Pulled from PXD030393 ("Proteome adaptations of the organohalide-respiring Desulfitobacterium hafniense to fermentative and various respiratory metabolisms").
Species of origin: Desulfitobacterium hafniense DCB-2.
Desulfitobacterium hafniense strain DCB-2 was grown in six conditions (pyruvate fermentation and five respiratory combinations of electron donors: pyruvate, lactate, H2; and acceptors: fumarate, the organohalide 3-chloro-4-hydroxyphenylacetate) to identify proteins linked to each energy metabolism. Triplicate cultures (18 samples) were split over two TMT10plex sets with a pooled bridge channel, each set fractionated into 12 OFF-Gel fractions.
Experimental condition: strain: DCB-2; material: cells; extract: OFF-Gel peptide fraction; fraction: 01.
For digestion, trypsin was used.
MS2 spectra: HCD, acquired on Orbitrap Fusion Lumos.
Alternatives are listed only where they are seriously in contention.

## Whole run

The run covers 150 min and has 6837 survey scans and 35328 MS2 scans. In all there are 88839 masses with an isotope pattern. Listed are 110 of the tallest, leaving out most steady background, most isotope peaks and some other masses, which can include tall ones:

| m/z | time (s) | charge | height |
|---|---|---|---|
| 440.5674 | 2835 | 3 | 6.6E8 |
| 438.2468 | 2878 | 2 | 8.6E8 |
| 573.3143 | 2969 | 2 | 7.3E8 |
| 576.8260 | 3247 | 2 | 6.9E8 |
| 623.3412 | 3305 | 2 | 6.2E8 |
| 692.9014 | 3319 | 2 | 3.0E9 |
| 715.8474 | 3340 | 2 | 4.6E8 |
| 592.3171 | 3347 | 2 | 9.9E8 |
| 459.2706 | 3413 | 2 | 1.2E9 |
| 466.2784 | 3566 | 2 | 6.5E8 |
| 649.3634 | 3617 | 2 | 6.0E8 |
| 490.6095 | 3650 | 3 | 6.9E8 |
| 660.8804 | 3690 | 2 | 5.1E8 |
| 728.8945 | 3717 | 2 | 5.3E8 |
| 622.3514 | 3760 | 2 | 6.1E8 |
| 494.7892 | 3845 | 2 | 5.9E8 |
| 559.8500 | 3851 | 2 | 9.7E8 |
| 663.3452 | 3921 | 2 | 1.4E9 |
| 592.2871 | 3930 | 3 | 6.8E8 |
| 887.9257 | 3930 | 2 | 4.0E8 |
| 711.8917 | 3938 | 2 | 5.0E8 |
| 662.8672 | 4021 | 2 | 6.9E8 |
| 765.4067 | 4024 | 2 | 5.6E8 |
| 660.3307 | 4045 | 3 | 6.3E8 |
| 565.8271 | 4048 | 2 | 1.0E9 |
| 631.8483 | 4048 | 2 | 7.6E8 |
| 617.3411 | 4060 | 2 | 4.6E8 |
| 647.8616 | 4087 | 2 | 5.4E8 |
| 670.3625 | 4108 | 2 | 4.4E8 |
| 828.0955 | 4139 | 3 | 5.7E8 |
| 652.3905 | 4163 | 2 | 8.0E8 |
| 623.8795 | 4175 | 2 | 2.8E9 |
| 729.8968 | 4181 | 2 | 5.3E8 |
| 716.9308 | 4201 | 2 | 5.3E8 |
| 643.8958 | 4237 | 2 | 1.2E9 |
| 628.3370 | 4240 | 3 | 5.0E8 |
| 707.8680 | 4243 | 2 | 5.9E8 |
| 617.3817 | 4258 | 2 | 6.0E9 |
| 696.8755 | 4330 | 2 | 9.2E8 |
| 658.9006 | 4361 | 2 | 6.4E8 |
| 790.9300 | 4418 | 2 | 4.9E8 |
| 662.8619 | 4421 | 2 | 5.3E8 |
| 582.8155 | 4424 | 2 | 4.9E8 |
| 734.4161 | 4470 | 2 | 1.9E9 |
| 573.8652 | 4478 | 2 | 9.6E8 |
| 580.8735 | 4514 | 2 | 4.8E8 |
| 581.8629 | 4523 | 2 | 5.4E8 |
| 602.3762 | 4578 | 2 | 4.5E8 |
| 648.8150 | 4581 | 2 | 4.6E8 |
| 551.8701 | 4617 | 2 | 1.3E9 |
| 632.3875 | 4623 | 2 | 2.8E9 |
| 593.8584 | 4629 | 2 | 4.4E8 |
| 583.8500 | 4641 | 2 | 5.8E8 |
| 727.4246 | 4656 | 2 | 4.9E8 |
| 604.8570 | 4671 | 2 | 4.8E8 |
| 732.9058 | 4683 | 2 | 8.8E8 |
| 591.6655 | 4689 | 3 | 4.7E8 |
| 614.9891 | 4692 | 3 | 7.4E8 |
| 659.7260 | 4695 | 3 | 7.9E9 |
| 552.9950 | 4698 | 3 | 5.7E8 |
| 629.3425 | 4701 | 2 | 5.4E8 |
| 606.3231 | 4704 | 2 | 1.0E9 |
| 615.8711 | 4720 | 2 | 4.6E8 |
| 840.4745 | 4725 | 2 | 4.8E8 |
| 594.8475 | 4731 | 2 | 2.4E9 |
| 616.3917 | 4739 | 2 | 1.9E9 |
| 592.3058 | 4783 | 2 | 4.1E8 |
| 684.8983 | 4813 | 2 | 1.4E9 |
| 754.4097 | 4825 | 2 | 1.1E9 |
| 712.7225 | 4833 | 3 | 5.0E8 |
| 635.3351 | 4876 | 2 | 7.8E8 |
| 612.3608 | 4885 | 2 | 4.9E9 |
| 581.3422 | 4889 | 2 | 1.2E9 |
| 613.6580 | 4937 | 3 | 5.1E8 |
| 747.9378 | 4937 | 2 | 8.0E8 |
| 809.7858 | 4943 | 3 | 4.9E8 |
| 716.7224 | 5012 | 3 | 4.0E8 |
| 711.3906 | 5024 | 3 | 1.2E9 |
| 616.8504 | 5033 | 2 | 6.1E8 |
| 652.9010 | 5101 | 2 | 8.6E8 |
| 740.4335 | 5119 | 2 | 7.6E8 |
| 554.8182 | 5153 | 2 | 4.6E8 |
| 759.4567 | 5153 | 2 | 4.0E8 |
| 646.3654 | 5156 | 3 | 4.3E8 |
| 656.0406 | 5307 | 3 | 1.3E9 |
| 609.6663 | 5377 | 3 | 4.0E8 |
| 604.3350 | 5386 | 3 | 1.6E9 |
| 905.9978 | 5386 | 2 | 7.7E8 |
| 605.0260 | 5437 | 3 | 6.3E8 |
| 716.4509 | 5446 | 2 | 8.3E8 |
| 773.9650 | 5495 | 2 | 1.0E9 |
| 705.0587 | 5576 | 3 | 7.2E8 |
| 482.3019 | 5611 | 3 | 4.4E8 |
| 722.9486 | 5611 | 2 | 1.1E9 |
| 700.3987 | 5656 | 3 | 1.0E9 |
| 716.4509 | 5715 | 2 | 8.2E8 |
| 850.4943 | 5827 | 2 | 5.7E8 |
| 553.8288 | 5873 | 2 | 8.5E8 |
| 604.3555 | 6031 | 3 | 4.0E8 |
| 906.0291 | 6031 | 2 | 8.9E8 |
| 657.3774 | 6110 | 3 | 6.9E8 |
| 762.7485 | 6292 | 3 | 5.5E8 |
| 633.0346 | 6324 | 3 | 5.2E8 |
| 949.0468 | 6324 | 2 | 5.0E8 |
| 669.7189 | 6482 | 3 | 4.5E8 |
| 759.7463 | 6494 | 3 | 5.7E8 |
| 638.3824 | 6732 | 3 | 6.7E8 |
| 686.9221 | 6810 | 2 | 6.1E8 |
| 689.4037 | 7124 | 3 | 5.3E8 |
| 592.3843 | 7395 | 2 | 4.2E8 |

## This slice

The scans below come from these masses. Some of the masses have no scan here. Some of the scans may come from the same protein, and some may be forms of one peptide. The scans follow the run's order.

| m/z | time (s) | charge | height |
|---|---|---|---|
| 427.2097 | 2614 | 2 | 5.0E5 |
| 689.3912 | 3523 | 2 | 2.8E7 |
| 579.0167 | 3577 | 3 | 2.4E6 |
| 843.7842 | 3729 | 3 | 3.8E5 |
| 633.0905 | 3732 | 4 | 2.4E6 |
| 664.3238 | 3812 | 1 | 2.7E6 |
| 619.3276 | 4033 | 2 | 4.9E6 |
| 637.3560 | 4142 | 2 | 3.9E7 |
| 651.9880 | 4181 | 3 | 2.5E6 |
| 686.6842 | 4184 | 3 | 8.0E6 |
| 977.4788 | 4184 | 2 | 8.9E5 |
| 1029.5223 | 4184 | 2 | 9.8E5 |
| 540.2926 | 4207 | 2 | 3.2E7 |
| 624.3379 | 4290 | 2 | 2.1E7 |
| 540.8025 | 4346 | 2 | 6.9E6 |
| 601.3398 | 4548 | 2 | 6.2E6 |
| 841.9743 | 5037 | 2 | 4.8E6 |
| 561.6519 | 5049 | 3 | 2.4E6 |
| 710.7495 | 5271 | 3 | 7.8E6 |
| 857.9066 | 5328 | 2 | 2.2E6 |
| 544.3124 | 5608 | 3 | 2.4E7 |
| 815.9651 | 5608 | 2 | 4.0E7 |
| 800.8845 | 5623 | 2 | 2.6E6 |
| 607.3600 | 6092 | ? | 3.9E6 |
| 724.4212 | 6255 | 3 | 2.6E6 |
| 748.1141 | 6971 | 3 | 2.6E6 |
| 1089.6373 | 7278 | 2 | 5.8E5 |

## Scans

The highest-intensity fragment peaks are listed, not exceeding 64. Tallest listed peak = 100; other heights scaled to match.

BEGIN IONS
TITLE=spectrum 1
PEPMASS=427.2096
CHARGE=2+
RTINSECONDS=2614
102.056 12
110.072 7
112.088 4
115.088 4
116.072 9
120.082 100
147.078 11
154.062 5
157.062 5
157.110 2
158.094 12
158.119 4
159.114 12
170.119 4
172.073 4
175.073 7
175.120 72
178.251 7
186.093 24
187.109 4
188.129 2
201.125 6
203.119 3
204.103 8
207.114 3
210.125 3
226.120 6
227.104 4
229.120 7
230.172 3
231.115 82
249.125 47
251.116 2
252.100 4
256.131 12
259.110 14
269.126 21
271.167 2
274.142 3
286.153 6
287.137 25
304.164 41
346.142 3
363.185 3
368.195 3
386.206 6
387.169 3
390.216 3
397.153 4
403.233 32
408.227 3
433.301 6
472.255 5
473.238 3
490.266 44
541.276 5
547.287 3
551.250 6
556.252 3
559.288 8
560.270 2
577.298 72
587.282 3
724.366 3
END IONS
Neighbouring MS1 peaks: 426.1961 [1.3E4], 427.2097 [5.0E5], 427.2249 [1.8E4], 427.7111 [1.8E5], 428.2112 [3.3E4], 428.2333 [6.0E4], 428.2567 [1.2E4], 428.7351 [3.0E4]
Best match: unassigned

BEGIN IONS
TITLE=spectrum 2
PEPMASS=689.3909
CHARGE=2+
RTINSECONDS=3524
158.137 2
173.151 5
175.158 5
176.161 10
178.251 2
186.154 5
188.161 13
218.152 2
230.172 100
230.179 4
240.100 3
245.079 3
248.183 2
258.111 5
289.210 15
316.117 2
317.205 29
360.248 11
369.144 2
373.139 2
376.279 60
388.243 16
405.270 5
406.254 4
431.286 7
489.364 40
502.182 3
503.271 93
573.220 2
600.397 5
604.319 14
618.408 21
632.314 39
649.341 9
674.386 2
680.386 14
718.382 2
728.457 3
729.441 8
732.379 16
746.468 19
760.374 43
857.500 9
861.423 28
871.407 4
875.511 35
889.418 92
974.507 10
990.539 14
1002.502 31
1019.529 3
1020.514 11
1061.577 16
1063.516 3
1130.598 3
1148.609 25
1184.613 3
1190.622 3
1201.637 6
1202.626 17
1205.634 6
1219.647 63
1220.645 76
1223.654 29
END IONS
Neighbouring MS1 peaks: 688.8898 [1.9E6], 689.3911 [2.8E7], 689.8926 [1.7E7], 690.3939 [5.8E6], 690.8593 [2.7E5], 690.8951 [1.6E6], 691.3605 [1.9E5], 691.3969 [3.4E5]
Best match: (tmt)-SADEQEIK(tmt)
Estimated confidence: very strong, 99%
From: Chaperone protein DnaJ (dnaJ, B8FUN3)
Identified fragments: 376.279 = y_1, 489.364 = y_2, 618.408 = y_3, 746.468 = y_4, 875.511 = y_5, 990.539 = y_6, 1061.577 = y_7, 317.205 = b_1, 388.243 = b_2, 503.271 = b_3, 632.314 = b_4, 760.374 = b_5, 889.418 = b_6, 1002.502 = b_7, 600.397 = y_3-18, 728.457 = y_4-18, 729.441 = y_4-17, 857.500 = y_5-18, 871.407 = b_6-18, 289.210 = a_1, 360.248 = a_2, 604.319 = a_4, 732.379 = a_5, 861.423 = a_6, 974.507 = a_7, 680.386 = p-18^2+, 240.100 = internal EQ-18, 245.079 = internal DE, 258.111 = internal EQ, 316.117 = internal ADE, 373.139 = internal DEQ, 502.182 = internal DEQE, 230.172 = tag ion

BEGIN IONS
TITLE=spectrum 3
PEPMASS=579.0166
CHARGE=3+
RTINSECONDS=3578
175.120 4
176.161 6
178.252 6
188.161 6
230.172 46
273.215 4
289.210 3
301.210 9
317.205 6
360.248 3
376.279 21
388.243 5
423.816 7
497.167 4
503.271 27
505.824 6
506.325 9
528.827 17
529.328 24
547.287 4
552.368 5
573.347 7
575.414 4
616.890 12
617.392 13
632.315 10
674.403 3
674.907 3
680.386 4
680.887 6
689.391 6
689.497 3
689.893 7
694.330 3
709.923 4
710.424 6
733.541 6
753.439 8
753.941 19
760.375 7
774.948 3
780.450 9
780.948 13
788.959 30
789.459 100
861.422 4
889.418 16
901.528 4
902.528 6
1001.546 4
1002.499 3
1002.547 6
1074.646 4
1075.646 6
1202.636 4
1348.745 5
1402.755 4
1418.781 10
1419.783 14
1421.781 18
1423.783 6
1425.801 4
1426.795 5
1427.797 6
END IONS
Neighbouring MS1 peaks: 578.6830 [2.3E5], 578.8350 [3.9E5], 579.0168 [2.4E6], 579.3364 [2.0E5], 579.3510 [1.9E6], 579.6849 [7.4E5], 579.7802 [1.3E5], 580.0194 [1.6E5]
Against scan 2, the neutral mass is about 357.26 Da heavier. Shared peaks include that scan's b_1, b_2, b_3, b_4, b_5, b_6, b_7 and y_1.
Best match: (tmt)-SADEQEIK(tmt)K(tmt)
Estimated confidence: very strong, 99%
From: Chaperone protein DnaJ (dnaJ, B8FUN3)
Identified fragments: 376.279 = y_1, 733.541 = y_2, 423.816 = y_3^2+, 552.368 = y_5^2+, 616.890 = y_6^2+, 674.403 = y_7^2+, 709.923 = y_8^2+, 317.205 = b_1, 388.243 = b_2, 503.271 = b_3, 632.315 = b_4, 760.375 = b_5, 889.418 = b_6, 1002.499 = b_7, 680.386 = b_8^2+, 289.210 = a_1, 360.248 = a_2, 861.422 = a_6, 230.172 = tag ion, 617.392 = y_6^2+ 13C, 674.907 = y_7^2+ 13C, 680.887 = b_8^2+ 13C, 710.424 = y_8^2+ 13C

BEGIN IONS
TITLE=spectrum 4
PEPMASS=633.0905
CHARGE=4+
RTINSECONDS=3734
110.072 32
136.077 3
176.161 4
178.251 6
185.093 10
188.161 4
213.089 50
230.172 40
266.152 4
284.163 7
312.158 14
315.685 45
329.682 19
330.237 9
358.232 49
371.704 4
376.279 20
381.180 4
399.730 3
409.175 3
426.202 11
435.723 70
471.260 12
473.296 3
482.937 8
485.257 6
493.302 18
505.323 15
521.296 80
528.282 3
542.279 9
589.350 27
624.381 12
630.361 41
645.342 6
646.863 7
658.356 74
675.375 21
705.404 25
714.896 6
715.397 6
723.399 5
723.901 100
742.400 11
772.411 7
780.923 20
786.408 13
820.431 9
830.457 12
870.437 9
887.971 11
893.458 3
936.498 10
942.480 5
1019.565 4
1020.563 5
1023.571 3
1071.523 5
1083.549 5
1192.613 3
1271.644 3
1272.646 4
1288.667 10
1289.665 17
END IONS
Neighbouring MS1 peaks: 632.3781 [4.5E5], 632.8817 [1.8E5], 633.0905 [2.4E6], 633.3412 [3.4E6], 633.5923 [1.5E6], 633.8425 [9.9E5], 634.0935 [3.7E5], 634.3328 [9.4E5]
Best match: (tmt)-QYHPDVNPGDK(tmt)DAEEK(tmt)
Estimated confidence: very strong, 99%
From: Chaperone protein DnaJ (dnaJ, B8FUN3)
Identified fragments: 376.279 = y_1, 505.323 = y_2, 705.404 = y_4, 820.431 = y_5, 589.350 = y_6^2+, 646.863 = y_7^2+, 675.375 = y_8^2+, 723.901 = y_9^2+, 482.937 = y_9^3+, 780.923 = y_10^2+, 830.457 = y_11^2+, 887.971 = y_12^2+, 936.498 = y_13^2+, 358.232 = b_1, 521.296 = b_2, 658.356 = b_3, 329.682 = b_3^2+, 870.437 = b_5, 435.723 = b_5^2+, 485.257 = b_6^2+, 1083.549 = b_7, 542.279 = b_7^2+, 714.896 = y_9-18^2+, 772.411 = y_10-17^2+, 330.237 = a_1, 493.302 = a_2, 630.361 = a_3, 185.093 = internal PD-28, 213.089 = internal PD, 312.158 = internal PDV, 426.202 = internal PDVN, 473.296 = internal DK(tmt), 645.342 = internal GDK(tmt)D, 742.400 = internal PGDK(tmt)D, 110.072 = imm. H, 136.077 = imm. Y, 230.172 = tag ion, 715.397 = y_9-18^2+ 13C

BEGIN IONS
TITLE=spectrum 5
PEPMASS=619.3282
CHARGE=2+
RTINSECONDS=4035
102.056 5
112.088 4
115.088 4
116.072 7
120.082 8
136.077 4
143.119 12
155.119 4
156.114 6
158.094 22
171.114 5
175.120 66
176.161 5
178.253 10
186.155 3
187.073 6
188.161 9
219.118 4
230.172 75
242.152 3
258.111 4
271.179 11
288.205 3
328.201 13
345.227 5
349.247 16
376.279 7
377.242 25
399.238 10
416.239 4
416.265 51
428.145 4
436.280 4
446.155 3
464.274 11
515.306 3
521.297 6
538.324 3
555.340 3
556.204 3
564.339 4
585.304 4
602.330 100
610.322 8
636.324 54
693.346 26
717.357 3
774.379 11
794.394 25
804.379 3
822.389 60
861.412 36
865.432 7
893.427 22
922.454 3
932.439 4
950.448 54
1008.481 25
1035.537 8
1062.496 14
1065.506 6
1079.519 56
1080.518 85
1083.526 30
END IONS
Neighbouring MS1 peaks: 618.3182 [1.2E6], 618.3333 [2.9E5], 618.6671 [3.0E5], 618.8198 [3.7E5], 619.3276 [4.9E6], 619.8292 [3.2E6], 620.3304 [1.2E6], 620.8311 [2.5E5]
Best match: (tmt)-FSGN(deam)GEAGLR
Estimated confidence: very strong, 99%
From: Chaperone protein DnaJ (dnaJ, B8FUN3)
Identified fragments: 175.120 = y_1, 288.205 = y_2, 345.227 = y_3, 416.265 = y_4, 602.330 = y_6, 717.357 = y_7, 774.379 = y_8, 861.412 = y_9, 377.242 = b_1, 464.274 = b_2, 521.297 = b_3, 636.324 = b_4, 693.346 = b_5, 822.389 = b_6, 893.427 = b_7, 950.448 = b_8, 158.094 = y_1-17, 271.179 = y_2-17, 328.201 = y_3-17, 399.238 = y_4-17, 585.304 = y_6-17, 804.379 = b_6-18, 932.439 = b_8-18, 349.247 = a_1, 436.280 = a_2, 794.394 = a_6, 865.432 = a_7, 922.454 = a_8, 610.322 = p-18^2+, 143.119 = internal GL-28, 171.114 = internal GL, 187.073 = internal GE, 242.152 = internal AGL, 258.111 = internal GEA, 102.056 = imm. E, 112.088 = imm. R-17, 120.082 = imm. F, 230.172 = tag ion

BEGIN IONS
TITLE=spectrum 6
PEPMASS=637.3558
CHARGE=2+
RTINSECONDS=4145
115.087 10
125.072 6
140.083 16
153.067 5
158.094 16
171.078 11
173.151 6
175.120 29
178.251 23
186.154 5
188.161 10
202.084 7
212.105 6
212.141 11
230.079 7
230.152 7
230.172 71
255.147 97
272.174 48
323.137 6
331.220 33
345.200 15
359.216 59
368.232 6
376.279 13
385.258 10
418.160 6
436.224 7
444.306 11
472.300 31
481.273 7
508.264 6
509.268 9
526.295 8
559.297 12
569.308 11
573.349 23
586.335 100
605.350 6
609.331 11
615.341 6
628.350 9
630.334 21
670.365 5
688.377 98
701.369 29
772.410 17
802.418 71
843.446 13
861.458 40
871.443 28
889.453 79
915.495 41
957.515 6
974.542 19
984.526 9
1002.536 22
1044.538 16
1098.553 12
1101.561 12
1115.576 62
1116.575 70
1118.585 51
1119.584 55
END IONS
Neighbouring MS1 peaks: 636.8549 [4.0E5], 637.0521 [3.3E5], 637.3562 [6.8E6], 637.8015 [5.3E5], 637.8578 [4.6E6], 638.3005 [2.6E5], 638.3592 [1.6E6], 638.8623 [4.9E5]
Best match: (tmt)-ELTDNSLPR
Estimated confidence: very strong, 99%
From: Chromosomal replication initiator protein DnaA (dnaA, B8FXW6)
Identified fragments: 175.120 = y_1, 272.174 = y_2, 385.258 = y_3, 586.335 = y_5, 701.369 = y_6, 915.495 = y_8, 359.216 = b_1, 472.300 = b_2, 573.349 = b_3, 688.377 = b_4, 802.418 = b_5, 889.453 = b_6, 1002.536 = b_7, 158.094 = y_1-17, 255.147 = y_2-17, 368.232 = y_3-17, 569.308 = y_5-17, 670.365 = b_4-18, 871.443 = b_6-18, 984.526 = b_7-18, 331.220 = a_1, 444.306 = a_2, 861.458 = a_6, 974.542 = a_7, 628.350 = p-18^2+, 202.084 = internal NS, 230.079 = internal DN, 418.160 = internal TDNS, 230.172 = tag ion

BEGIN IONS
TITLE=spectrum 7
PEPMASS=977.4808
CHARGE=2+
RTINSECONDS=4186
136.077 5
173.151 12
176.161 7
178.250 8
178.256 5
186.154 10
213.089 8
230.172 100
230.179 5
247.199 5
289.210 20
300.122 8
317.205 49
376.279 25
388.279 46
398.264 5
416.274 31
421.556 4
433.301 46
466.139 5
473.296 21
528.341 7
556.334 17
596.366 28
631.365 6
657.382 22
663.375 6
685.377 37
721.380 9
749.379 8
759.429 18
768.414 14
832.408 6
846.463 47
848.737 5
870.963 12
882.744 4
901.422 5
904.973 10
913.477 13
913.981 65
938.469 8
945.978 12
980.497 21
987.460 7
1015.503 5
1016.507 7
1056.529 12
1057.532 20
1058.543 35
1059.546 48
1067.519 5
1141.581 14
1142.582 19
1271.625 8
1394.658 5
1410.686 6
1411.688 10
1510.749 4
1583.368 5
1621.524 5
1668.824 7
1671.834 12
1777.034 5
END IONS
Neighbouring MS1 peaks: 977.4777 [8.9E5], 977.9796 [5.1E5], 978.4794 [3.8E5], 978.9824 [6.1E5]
Best match: (tmt)-SVGM(ox)EM(ox)PDSYYGK(tmt)
Estimated confidence: very strong, 99%
From: DUF1638 domain-containing protein (Dhaf_4323, B8FUQ8)
Identified fragments: 376.279 = y_1, 433.301 = y_2, 596.366 = y_3, 759.429 = y_4, 846.463 = y_5, 1058.543 = y_7, 317.205 = b_1, 416.274 = b_2, 473.296 = b_3, 749.379 = b_5, 1141.581 = y_8-64, 398.264 = b_2-18, 556.334 = b_4-64, 685.377 = b_5-64, 832.408 = b_6-64, 289.210 = a_1, 388.279 = a_2, 721.380 = a_5, 300.122 = internal PDS, 136.077 = imm. Y, 230.172 = tag ion, 1142.582 = y_8-64 13C

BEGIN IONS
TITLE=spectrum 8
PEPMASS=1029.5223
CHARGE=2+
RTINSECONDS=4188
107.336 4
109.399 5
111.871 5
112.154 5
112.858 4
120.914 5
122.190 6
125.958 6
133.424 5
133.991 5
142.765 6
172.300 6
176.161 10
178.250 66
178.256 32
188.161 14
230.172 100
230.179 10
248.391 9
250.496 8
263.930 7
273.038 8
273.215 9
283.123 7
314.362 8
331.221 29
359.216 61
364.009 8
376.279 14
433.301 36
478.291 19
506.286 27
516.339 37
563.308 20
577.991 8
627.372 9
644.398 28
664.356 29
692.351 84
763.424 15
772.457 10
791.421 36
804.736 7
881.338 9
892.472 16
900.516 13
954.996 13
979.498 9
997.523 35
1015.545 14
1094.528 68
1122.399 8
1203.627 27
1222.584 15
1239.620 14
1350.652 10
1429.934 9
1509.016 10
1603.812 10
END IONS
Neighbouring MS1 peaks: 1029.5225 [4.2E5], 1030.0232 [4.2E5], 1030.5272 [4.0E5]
Best match: (tmt)-EFGEVTSDQQQM(ox)GK(tmt)
Estimated confidence: very strong, 99%
From: Chaperone protein DnaJ (dnaJ, B8FUN3)
Identified fragments: 376.279 = y_1, 433.301 = y_2, 359.216 = b_1, 506.286 = b_2, 563.308 = b_3, 692.351 = b_4, 791.421 = b_5, 892.472 = b_6, 979.498 = b_7, 1094.528 = b_8, 1222.584 = b_9, 1350.652 = b_10, 516.339 = y_3-64, 644.398 = y_4-64, 772.457 = y_5-64, 900.516 = y_6-64, 1015.545 = y_7-64, 1203.627 = y_9-64, 331.221 = a_1, 478.291 = a_2, 664.356 = a_4, 763.424 = a_5, 997.523 = p-64^2+, 230.172 = tag ion

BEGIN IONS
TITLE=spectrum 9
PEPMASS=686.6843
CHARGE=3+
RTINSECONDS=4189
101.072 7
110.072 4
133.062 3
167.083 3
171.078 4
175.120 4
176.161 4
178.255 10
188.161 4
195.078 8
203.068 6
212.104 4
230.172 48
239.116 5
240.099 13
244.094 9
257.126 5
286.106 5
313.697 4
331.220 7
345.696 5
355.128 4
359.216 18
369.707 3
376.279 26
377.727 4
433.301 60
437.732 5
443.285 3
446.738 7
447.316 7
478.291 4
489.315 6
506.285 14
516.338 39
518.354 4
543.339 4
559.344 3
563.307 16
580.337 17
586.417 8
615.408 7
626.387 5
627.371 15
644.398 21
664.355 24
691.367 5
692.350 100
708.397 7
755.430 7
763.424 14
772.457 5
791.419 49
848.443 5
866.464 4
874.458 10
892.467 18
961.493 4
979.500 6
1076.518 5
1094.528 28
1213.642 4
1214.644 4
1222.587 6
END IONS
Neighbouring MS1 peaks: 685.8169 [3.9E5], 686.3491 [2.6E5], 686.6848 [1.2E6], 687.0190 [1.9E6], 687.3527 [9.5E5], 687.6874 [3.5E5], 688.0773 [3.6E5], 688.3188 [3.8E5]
The same neutral mass as scan 8, in a different charge state and at about the same time. The peaks in common include scan 8's b_4, b_5, b_6, b_7, b_8, b_9, y_1 and y_2.
Best match: (tmt)-EFGEVTSDQQQM(ox)GK(tmt)
Estimated confidence: very strong, 99%
From: Chaperone protein DnaJ (dnaJ, B8FUN3)
Identified fragments: 376.279 = y_1, 433.301 = y_2, 580.337 = y_3, 708.397 = y_4, 359.216 = b_1, 506.285 = b_2, 563.307 = b_3, 692.350 = b_4, 791.419 = b_5, 892.467 = b_6, 979.500 = b_7, 1094.528 = b_8, 1222.587 = b_9, 516.338 = y_3-64, 644.398 = y_4-64, 691.367 = y_4-17, 772.457 = y_5-64, 874.458 = b_6-18, 961.493 = b_7-18, 1076.518 = b_8-18, 331.220 = a_1, 478.291 = a_2, 664.355 = a_4, 763.424 = a_5, 203.068 = internal SD, 244.094 = internal DQ, 257.126 = internal QQ, 101.072 = imm. Q, 230.172 = tag ion

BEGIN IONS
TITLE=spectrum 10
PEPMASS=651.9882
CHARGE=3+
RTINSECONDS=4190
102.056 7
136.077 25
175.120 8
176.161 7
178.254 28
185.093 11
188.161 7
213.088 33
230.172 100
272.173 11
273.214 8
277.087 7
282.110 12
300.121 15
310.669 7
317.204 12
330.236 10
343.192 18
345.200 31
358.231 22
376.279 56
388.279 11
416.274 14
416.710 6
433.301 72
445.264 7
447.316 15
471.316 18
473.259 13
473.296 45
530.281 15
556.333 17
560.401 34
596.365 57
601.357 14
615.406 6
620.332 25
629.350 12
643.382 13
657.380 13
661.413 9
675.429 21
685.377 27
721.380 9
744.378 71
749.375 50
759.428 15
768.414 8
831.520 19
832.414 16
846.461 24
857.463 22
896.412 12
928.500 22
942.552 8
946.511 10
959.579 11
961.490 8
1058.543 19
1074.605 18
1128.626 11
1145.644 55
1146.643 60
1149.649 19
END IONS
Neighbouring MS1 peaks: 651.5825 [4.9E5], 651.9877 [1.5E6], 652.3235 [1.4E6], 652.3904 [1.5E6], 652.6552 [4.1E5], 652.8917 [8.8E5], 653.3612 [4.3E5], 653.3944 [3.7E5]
The same neutral mass as scan 7, in a different charge state and at about the same time. Shared peaks include scan 7's b_3, b_5, y_1, y_2, y_3, y_4, y_5 and y_7.
Best match: (tmt)-SVGM(ox)EM(ox)PDSYYGK(tmt)
Estimated confidence: very strong, 99%
From: DUF1638 domain-containing protein (Dhaf_4323, B8FUQ8)
Identified fragments: 376.279 = y_1, 433.301 = y_2, 596.365 = y_3, 759.428 = y_4, 846.461 = y_5, 961.490 = y_6, 1058.543 = y_7, 317.204 = b_1, 416.274 = b_2, 473.296 = b_3, 620.332 = b_4, 749.375 = b_5, 896.412 = b_6, 556.333 = b_4-64, 685.377 = b_5-64, 832.414 = b_6-64, 388.279 = a_2, 721.380 = a_5, 282.110 = internal PDS-18, 300.121 = internal PDS, 102.056 = imm. E, 136.077 = imm. Y, 230.172 = tag ion
Probably mixed in: (tmt)-DQGVDLAK(tmt), 2+, precursor 652.39. Ions: 447.316 = y_2, 473.259 = b_2, 530.281 = b_3, 560.401 = y_3, 629.350 = b_4, 675.429 = y_4, 744.378 = b_5, 831.520 = y_6, 857.463 = b_6, 928.500 = b_7, 959.579 = y_7

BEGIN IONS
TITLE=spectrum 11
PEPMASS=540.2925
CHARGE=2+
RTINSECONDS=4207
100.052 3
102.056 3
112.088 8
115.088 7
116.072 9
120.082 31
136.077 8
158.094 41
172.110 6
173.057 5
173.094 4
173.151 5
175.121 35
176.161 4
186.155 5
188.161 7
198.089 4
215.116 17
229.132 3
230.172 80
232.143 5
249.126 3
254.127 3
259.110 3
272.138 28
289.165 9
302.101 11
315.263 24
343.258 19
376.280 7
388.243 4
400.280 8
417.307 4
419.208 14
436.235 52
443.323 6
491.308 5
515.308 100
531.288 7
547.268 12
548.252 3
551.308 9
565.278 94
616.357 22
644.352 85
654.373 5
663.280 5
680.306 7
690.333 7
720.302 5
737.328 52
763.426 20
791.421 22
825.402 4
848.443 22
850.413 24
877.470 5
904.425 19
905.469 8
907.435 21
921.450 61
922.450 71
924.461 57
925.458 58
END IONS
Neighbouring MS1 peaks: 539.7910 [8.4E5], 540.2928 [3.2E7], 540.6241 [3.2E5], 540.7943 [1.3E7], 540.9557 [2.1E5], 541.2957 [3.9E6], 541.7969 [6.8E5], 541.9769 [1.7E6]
Best match: (tmt)-IGDEFGGR
Estimated confidence: very strong, 99%
From: Chromosomal replication initiator protein DnaA (dnaA, B8FXW6)
Identified fragments: 175.121 = y_1, 232.143 = y_2, 289.165 = y_3, 436.235 = y_4, 565.278 = y_5, 680.306 = y_6, 737.328 = y_7, 343.258 = b_1, 400.280 = b_2, 515.308 = b_3, 644.352 = b_4, 791.421 = b_5, 848.443 = b_6, 905.469 = b_7, 158.094 = y_1-17, 215.116 = y_2-17, 272.138 = y_3-17, 419.208 = y_4-17, 547.268 = y_5-18, 548.252 = y_5-17, 663.280 = y_6-17, 720.302 = y_7-17, 315.263 = a_1, 616.357 = a_4, 763.426 = a_5, 877.470 = a_7, 531.288 = p-18^2+, 173.057 = internal GD, 302.101 = internal GDE, 102.056 = imm. E, 112.088 = imm. R-17, 120.082 = imm. F, 230.172 = tag ion

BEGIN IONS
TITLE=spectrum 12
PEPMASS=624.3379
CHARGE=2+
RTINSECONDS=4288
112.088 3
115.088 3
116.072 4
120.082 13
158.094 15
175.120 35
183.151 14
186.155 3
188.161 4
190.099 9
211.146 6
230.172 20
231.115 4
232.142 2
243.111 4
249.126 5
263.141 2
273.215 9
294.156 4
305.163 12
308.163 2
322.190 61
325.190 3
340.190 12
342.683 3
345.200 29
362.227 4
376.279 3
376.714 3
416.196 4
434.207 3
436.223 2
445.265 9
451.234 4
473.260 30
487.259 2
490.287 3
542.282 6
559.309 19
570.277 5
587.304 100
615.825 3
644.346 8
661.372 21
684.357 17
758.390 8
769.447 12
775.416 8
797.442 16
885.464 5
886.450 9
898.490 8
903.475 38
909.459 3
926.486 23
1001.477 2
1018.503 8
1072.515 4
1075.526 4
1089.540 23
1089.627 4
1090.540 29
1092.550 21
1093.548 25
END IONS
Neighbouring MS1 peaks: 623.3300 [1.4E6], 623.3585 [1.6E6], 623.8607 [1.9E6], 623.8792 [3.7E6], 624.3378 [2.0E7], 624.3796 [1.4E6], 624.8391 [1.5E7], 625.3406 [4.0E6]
Best match: (tmt)-DQNPIEFR
Estimated confidence: very strong, 99%
From: Chromosomal replication initiator protein DnaA (dnaA, B8FXW6)
Identified fragments: 175.120 = y_1, 322.190 = y_2, 451.234 = y_3, 661.372 = y_5, 775.416 = y_6, 903.475 = y_7, 345.200 = b_1, 473.260 = b_2, 587.304 = b_3, 684.357 = b_4, 797.442 = b_5, 926.486 = b_6, 158.094 = y_1-17, 305.163 = y_2-17, 434.207 = y_3-17, 644.346 = y_5-17, 758.390 = y_6-17, 885.464 = y_7-18, 886.450 = y_7-17, 570.277 = b_3-17, 909.459 = b_6-17, 445.265 = a_2, 559.309 = a_3, 769.447 = a_5, 898.490 = a_6, 615.825 = p-17^2+, 183.151 = internal PI-28, 211.146 = internal PI, 243.111 = internal QN, 325.190 = internal NPI, 340.190 = internal PIE, 487.259 = internal PIEF, 112.088 = imm. R-17, 120.082 = imm. F, 230.172 = tag ion

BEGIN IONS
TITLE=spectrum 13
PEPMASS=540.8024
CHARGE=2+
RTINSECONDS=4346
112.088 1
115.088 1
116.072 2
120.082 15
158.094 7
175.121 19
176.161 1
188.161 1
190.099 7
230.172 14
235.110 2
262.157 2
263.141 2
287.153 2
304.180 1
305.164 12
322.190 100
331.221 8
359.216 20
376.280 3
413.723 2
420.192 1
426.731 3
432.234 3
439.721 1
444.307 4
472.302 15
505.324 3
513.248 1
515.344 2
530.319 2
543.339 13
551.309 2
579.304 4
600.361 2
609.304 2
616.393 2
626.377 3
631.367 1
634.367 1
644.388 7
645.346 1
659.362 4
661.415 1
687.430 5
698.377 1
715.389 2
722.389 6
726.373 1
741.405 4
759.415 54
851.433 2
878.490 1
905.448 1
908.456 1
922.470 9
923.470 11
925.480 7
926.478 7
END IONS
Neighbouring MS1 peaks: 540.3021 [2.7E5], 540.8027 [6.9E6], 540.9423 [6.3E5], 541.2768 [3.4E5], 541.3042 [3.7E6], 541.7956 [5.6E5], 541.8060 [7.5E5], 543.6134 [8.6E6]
Best match: (tmt)-ELATDFR
Estimated confidence: very strong, 99%
From: Ribonuclease, Rne/Rng family (Dhaf_4339, B8FUS4)
Identified fragments: 175.121 = y_1, 322.190 = y_2, 609.304 = y_5, 722.389 = y_6, 359.216 = b_1, 472.302 = b_2, 543.339 = b_3, 644.388 = b_4, 759.415 = b_5, 158.094 = y_1-17, 304.180 = y_2-18, 305.164 = y_2-17, 420.192 = y_3-17, 626.377 = b_4-18, 741.405 = b_5-18, 331.221 = a_1, 444.307 = a_2, 515.344 = a_3, 616.393 = a_4, 112.088 = imm. R-17, 120.082 = imm. F, 230.172 = tag ion

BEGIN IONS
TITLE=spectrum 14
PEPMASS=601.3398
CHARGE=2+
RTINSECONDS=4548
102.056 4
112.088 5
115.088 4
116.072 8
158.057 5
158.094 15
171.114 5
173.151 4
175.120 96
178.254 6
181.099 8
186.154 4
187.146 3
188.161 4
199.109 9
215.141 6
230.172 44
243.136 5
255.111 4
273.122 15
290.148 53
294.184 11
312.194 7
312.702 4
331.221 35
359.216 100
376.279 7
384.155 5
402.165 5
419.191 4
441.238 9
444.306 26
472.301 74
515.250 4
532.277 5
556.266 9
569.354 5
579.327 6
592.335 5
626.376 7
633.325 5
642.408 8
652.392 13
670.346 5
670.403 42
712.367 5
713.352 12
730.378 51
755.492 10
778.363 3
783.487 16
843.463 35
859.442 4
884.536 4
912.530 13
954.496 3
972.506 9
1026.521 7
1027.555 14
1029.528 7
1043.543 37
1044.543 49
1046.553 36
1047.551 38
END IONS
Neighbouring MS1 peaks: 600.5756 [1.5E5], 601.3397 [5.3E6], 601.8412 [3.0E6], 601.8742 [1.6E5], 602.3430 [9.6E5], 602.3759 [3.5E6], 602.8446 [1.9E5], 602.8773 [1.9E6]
Best match: (tmt)-EIPTLEDR
Estimated confidence: very strong, 99%
From: Chromosomal replication initiator protein DnaA (dnaA, B8FXW6)
Identified fragments: 175.120 = y_1, 290.148 = y_2, 419.191 = y_3, 532.277 = y_4, 633.325 = y_5, 730.378 = y_6, 843.463 = y_7, 359.216 = b_1, 472.301 = b_2, 569.354 = b_3, 670.403 = b_4, 783.487 = b_5, 912.530 = b_6, 1027.555 = b_7, 158.094 = y_1-17, 273.122 = y_2-17, 402.165 = y_3-17, 515.250 = y_4-17, 712.367 = y_6-18, 713.352 = y_6-17, 652.392 = b_4-18, 331.221 = a_1, 444.306 = a_2, 642.408 = a_4, 755.492 = a_5, 884.536 = a_6, 592.335 = p-18^2+, 171.114 = internal PT-28, 181.099 = internal PT-18, 187.146 = internal TL-28, 199.109 = internal PT, 215.141 = internal TL, 243.136 = internal LE, 294.184 = internal IPT-18, 312.194 = internal IPT, 441.238 = internal PTLE, 556.266 = internal PTLED, 102.056 = imm. E, 112.088 = imm. R-17, 230.172 = tag ion

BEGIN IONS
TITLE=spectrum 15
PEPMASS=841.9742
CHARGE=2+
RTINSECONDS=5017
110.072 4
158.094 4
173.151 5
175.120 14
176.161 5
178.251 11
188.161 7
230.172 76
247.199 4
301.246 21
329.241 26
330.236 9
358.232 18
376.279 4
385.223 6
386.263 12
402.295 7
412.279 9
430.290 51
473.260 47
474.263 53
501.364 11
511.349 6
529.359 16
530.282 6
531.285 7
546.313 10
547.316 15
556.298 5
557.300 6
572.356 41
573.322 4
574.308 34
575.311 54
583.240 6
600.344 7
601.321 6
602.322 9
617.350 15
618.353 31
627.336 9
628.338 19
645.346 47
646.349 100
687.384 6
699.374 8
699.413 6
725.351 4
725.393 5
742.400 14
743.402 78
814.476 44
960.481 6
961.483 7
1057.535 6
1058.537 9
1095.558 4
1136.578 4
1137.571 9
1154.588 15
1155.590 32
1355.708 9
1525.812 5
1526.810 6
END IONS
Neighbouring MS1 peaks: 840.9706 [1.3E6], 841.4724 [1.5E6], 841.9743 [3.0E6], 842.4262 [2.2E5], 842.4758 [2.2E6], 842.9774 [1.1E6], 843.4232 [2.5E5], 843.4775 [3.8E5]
Best match: (tmt)-VTVPPGSEDGLNLR
Estimated confidence: very strong, 99%
From: Chaperone protein DnaJ (dnaJ, B8FUN3)
Identified fragments: 175.120 = y_1, 572.356 = y_5, 687.384 = y_6, 960.481 = y_9, 1057.535 = y_10, 1154.588 = y_11, 627.336 = y_12^2+, 329.241 = b_1, 430.290 = b_2, 529.359 = b_3, 158.094 = y_1-17, 385.223 = y_3-17, 1136.578 = y_11-18, 1137.571 = y_11-17, 412.279 = b_2-18, 511.349 = b_3-18, 301.246 = a_1, 402.295 = a_2, 501.364 = a_3, 583.240 = internal PPGSED, 230.172 = tag ion, 961.483 = y_9 13C

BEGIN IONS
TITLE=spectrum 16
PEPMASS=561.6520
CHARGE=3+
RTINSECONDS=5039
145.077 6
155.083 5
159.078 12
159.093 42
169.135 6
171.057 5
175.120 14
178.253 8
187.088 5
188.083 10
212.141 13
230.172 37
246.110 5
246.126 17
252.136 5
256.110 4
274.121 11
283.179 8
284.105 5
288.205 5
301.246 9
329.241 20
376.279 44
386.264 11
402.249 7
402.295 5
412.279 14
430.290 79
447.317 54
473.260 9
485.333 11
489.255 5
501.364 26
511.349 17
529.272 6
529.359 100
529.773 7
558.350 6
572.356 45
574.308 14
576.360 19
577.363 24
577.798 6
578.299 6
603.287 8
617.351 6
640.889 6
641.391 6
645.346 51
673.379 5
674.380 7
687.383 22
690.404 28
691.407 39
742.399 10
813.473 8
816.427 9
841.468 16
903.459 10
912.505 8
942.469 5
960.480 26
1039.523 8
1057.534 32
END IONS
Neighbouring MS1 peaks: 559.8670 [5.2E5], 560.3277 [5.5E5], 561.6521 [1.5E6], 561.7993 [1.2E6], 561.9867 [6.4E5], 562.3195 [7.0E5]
Same neutral mass as scan 15, in a different charge state and at about the same time. Shared peaks include that scan's b_1, b_2, b_3, y_1, y_5, y_6, y_9 and y_10.
Best match: (tmt)-VTVPPGSEDGLNLR
Estimated confidence: very strong, 99%
From: Chaperone protein DnaJ (dnaJ, B8FUN3)
Identified fragments: 175.120 = y_1, 288.205 = y_2, 402.249 = y_3, 572.356 = y_5, 687.383 = y_6, 816.427 = y_7, 903.459 = y_8, 960.480 = y_9, 1057.534 = y_10, 529.272 = y_10^2+, 577.798 = y_11^2+, 329.241 = b_1, 430.290 = b_2, 529.359 = b_3, 942.469 = y_9-18, 1039.523 = y_10-18, 412.279 = b_2-18, 511.349 = b_3-18, 301.246 = a_1, 402.295 = a_2, 501.364 = a_3, 155.083 = internal PG, 252.136 = internal PPG, 230.172 = tag ion, 529.773 = y_10^2+ 13C, 578.299 = y_11^2+ 13C

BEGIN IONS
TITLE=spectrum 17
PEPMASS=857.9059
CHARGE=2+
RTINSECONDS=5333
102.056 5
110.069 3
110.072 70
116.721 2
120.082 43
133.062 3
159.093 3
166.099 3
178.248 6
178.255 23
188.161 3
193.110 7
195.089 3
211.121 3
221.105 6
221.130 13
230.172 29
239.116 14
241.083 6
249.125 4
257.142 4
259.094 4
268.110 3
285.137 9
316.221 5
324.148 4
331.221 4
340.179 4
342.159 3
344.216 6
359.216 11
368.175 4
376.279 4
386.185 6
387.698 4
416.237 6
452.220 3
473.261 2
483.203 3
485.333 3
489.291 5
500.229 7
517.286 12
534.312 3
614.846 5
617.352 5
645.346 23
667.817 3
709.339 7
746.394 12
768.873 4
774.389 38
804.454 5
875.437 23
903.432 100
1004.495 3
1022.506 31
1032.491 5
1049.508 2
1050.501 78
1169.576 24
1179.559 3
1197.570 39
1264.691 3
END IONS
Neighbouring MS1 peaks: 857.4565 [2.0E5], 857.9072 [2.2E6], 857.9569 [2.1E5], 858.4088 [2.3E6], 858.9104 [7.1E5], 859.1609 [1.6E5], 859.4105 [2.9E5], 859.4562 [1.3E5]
Best match: (tmt)-EGTQEEFFHTFN
Estimated confidence: very strong, 99%
From: Chromosomal replication initiator protein DnaA (dnaA, B8FXW6)
Identified fragments: 133.062 = y_1, 359.216 = b_1, 416.237 = b_2, 517.286 = b_3, 645.346 = b_4, 774.389 = b_5, 903.432 = b_6, 1050.501 = b_7, 1197.570 = b_8, 667.817 = b_9^2+, 500.229 = y_4-18, 1032.491 = b_7-18, 1179.559 = b_8-18, 709.339 = b_10-18^2+, 331.221 = a_1, 489.291 = a_3, 617.352 = a_4, 746.394 = a_5, 875.437 = a_6, 1022.506 = a_7, 1169.576 = a_8, 211.121 = internal HT-28, 221.105 = internal HT-18, 221.130 = internal TF-28, 239.116 = internal HT, 241.083 = internal EE-18, 249.125 = internal TF, 257.142 = internal FH-28, 259.094 = internal EE, 285.137 = internal FH, 368.175 = internal FHT-18, 386.185 = internal FHT, 102.056 = imm. E, 110.072 = imm. H, 120.082 = imm. F, 230.172 = tag ion

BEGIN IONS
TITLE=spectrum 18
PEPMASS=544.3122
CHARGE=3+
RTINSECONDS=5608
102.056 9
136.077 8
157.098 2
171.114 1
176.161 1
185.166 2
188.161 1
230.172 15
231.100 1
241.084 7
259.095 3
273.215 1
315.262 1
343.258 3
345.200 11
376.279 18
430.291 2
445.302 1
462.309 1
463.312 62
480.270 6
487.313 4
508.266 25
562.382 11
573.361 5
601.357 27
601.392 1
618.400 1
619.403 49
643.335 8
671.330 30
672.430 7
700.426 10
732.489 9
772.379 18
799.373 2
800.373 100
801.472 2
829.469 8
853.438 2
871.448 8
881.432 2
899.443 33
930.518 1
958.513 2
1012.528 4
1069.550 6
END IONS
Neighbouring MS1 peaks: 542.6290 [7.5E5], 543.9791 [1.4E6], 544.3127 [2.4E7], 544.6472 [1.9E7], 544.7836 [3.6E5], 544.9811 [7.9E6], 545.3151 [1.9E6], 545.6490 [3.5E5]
Best match: (tmt)-DYYEVLGVSK(tmt)
Estimated confidence: very strong, 99%
From: Chaperone protein DnaJ (dnaJ, B8FUN3)
Identified fragments: 376.279 = y_1, 463.312 = y_2, 562.382 = y_3, 619.403 = y_4, 732.489 = y_5, 345.200 = b_1, 508.266 = b_2, 671.330 = b_3, 800.373 = b_4, 899.443 = b_5, 1012.528 = b_6, 1069.550 = b_7, 445.302 = y_2-18, 601.392 = y_4-18, 881.432 = b_5-18, 480.270 = a_2, 643.335 = a_3, 772.379 = a_4, 871.448 = a_5, 157.098 = internal GV, 171.114 = internal LG, 102.056 = imm. E, 136.077 = imm. Y, 230.172 = tag ion

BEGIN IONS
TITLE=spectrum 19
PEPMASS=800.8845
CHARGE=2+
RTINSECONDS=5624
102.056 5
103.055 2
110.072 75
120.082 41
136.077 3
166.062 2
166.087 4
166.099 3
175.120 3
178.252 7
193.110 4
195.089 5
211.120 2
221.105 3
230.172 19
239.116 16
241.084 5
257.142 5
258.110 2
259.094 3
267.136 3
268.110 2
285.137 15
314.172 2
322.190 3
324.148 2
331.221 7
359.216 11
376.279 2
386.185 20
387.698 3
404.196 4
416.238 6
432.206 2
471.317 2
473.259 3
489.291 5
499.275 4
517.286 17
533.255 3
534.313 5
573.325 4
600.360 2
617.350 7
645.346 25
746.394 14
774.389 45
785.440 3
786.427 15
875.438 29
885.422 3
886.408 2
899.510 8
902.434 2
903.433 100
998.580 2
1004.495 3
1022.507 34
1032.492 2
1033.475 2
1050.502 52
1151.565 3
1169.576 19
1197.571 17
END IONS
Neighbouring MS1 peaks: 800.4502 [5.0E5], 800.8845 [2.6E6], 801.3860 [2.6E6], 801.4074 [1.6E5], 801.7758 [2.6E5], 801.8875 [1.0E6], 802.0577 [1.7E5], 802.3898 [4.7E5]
Relative to scan 17, the neutral mass is about 114.04 Da lighter. Recurring here: scan 17's b_1, b_2, b_3, b_4, b_5, b_6, b_7 and b_8.
Best match: (tmt)-EGTQEEFFHTF
Estimated confidence: very strong, 99%
From: Chromosomal replication initiator protein DnaA (dnaA, B8FXW6)
Identified fragments: 166.087 = y_1, 267.136 = y_2, 404.196 = y_3, 359.216 = b_1, 416.238 = b_2, 517.286 = b_3, 645.346 = b_4, 774.389 = b_5, 903.433 = b_6, 1050.502 = b_7, 1197.571 = b_8, 386.185 = y_3-18, 533.255 = y_4-18, 499.275 = b_3-18, 885.422 = b_6-18, 886.408 = b_6-17, 1032.492 = b_7-18, 1033.475 = b_7-17, 331.221 = a_1, 489.291 = a_3, 617.350 = a_4, 746.394 = a_5, 875.438 = a_6, 1022.507 = a_7, 1169.576 = a_8, 211.120 = internal HT-28, 221.105 = internal HT-18, 239.116 = internal HT, 241.084 = internal EE-18, 257.142 = internal FH-28, 258.110 = internal QE, 259.094 = internal EE, 285.137 = internal FH, 432.206 = internal FFH, 102.056 = imm. E, 110.072 = imm. H, 120.082 = imm. F, 230.172 = tag ion

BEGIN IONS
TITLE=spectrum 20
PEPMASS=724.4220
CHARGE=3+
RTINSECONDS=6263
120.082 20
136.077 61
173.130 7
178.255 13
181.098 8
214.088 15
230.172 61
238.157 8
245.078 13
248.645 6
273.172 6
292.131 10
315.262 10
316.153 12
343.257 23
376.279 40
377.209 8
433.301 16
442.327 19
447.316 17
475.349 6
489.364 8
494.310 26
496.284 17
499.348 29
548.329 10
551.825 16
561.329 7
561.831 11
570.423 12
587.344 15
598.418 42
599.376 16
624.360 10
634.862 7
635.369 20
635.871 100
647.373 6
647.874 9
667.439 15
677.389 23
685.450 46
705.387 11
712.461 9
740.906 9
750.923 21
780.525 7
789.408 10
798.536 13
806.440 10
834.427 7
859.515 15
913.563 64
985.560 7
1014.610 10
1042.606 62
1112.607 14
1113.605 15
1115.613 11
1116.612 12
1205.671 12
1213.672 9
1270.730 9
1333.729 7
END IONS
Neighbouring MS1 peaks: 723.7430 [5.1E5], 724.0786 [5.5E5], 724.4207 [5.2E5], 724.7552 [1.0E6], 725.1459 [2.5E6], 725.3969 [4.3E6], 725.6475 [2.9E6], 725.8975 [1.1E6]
Best match: (tmt)-VQAALGSELDVPTLDGK(tmt)
Estimated confidence: strong, 90%
From: Chaperone protein DnaJ (dnaJ, B8FUN3)
Identified fragments: 376.279 = y_1, 433.301 = y_2, 548.329 = y_3, 859.515 = y_6, 599.376 = b_4, 712.461 = b_5, 985.560 = b_8, 1213.672 = b_10, 230.172 = tag ion

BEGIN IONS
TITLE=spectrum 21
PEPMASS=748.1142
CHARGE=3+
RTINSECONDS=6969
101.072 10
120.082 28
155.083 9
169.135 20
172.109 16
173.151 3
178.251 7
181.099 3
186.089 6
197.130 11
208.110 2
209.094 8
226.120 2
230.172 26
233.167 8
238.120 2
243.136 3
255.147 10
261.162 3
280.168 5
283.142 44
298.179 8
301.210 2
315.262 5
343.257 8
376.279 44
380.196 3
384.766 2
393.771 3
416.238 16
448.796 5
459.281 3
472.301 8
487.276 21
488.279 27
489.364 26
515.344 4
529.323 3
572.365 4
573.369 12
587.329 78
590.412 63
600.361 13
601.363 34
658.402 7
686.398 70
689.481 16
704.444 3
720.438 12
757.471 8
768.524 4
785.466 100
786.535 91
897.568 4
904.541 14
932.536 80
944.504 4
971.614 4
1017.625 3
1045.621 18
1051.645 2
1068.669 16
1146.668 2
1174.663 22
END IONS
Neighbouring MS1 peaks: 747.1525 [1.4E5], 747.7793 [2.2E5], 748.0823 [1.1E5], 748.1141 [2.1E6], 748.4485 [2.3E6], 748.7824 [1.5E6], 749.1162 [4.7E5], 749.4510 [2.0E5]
Best match: (tmt)-LEDVVFIEPGQPVTLK(tmt)
Estimated confidence: very strong, 99%
From: DUF1638 domain-containing protein (Dhaf_4323, B8FUQ8)
Identified fragments: 376.279 = y_1, 489.364 = y_2, 590.412 = y_3, 689.481 = y_4, 786.535 = y_5, 393.771 = y_5^2+, 971.614 = y_7, 1068.669 = y_8, 343.257 = b_1, 472.301 = b_2, 587.329 = b_3, 686.398 = b_4, 785.466 = b_5, 932.536 = b_6, 1045.621 = b_7, 1174.663 = b_8, 768.524 = y_5-18, 384.766 = y_5-18^2+, 897.568 = y_6-17, 448.796 = y_6-18^2+, 1051.645 = y_8-17, 720.438 = y_11-18^2+, 315.262 = a_1, 658.402 = a_4, 757.471 = a_5, 904.541 = a_6, 1017.625 = a_7, 1146.668 = a_8, 155.083 = internal PG, 169.135 = internal PV-28, 186.089 = internal GQ, 197.130 = internal PV, 226.120 = internal QP, 233.167 = internal FI-28, 243.136 = internal IE, 261.162 = internal FI, 280.168 = internal PVT-18, 283.142 = internal PGQ, 298.179 = internal PVT, 380.196 = internal PGQP, 101.072 = imm. Q, 120.082 = imm. F, 230.172 = tag ion

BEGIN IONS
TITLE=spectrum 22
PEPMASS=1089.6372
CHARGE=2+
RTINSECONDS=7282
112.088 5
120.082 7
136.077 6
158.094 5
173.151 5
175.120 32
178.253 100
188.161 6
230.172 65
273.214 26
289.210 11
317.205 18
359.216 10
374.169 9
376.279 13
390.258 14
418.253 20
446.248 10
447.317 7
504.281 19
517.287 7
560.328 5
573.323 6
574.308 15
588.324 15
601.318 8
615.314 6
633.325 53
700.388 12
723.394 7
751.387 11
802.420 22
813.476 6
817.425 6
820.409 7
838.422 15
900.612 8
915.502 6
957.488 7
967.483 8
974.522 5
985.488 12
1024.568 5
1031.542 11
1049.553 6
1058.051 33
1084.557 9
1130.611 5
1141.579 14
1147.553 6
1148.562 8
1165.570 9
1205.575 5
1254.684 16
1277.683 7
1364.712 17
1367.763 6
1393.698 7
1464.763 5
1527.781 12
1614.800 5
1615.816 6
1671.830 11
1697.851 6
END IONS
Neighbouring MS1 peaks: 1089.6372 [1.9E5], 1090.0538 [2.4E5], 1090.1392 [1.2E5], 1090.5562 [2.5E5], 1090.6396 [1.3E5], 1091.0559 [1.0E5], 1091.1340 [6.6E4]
Best match: unassigned

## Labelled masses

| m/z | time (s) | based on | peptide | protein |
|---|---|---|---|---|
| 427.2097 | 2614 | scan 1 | unassigned | - |
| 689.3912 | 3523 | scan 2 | (tmt)-SADEQEIK(tmt) | dnaJ |
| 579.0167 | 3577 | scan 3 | (tmt)-SADEQEIK(tmt)K(tmt) | dnaJ |
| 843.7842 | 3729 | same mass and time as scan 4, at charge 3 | (tmt)-QYHPDVNPGDK(tmt)DAEEK(tmt) | dnaJ |
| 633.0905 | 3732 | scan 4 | (tmt)-QYHPDVNPGDK(tmt)DAEEK(tmt) | dnaJ |
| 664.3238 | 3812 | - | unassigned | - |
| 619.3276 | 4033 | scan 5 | (tmt)-FSGN(deam)GEAGLR | dnaJ |
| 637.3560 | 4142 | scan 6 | (tmt)-ELTDNSLPR | dnaA |
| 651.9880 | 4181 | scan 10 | (tmt)-SVGM(ox)EM(ox)PDSYYGK(tmt) | DUF1638 domain-containing protein (B8FUQ8) |
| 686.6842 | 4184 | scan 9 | (tmt)-EFGEVTSDQQQM(ox)GK(tmt) | dnaJ |
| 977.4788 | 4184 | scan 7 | (tmt)-SVGM(ox)EM(ox)PDSYYGK(tmt) | DUF1638 domain-containing protein (B8FUQ8) |
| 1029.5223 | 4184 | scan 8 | (tmt)-EFGEVTSDQQQM(ox)GK(tmt) | dnaJ |
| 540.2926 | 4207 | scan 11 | (tmt)-IGDEFGGR | dnaA |
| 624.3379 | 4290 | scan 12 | (tmt)-DQNPIEFR | dnaA |
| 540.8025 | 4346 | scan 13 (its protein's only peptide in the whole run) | (tmt)-ELATDFR | Ribonuclease, Rne/Rng family (B8FUS4) (rests on one peptide) |
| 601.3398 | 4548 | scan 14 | (tmt)-EIPTLEDR | dnaA |
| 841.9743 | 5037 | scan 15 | (tmt)-VTVPPGSEDGLNLR | dnaJ |
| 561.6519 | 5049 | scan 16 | (tmt)-VTVPPGSEDGLNLR | dnaJ |
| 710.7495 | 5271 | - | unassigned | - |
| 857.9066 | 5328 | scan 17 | (tmt)-EGTQEEFFHTFN | dnaA |
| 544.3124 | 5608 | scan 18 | (tmt)-DYYEVLGVSK(tmt) | dnaJ |
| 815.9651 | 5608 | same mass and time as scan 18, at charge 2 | (tmt)-DYYEVLGVSK(tmt) | dnaJ |
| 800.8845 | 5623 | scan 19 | (tmt)-EGTQEEFFHTF | dnaA |
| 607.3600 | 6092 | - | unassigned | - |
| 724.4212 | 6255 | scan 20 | (tmt)-VQAALGSELDVPTLDGK(tmt) | dnaJ |
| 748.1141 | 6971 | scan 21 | (tmt)-LEDVVFIEPGQPVTLK(tmt) | DUF1638 domain-containing protein (B8FUQ8) |
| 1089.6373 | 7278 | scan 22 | unassigned | - |

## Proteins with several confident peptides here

- Scans 2, 3, 4, 5, 8, 9, 15, 16, 18 and 20: 8 peptides of Chaperone protein DnaJ (dnaJ, B8FUN3). These scans cover residues 4-22, 30-45, 218-241, 276-292 and 347-360 of its 377 residues.
- Scans 6, 11, 12, 14, 17 and 19: 6 peptides of Chromosomal replication initiator protein DnaA (dnaA, B8FXW6). These scans cover residues 196-203, 224-235, 254-261 and 397-413 of its 449 residues.
- Scans 7, 10 and 21: 2 peptides of DUF1638 domain-containing protein (Dhaf_4323, B8FUQ8). These scans cover residues 156-168 and 199-214 of its 222 residues.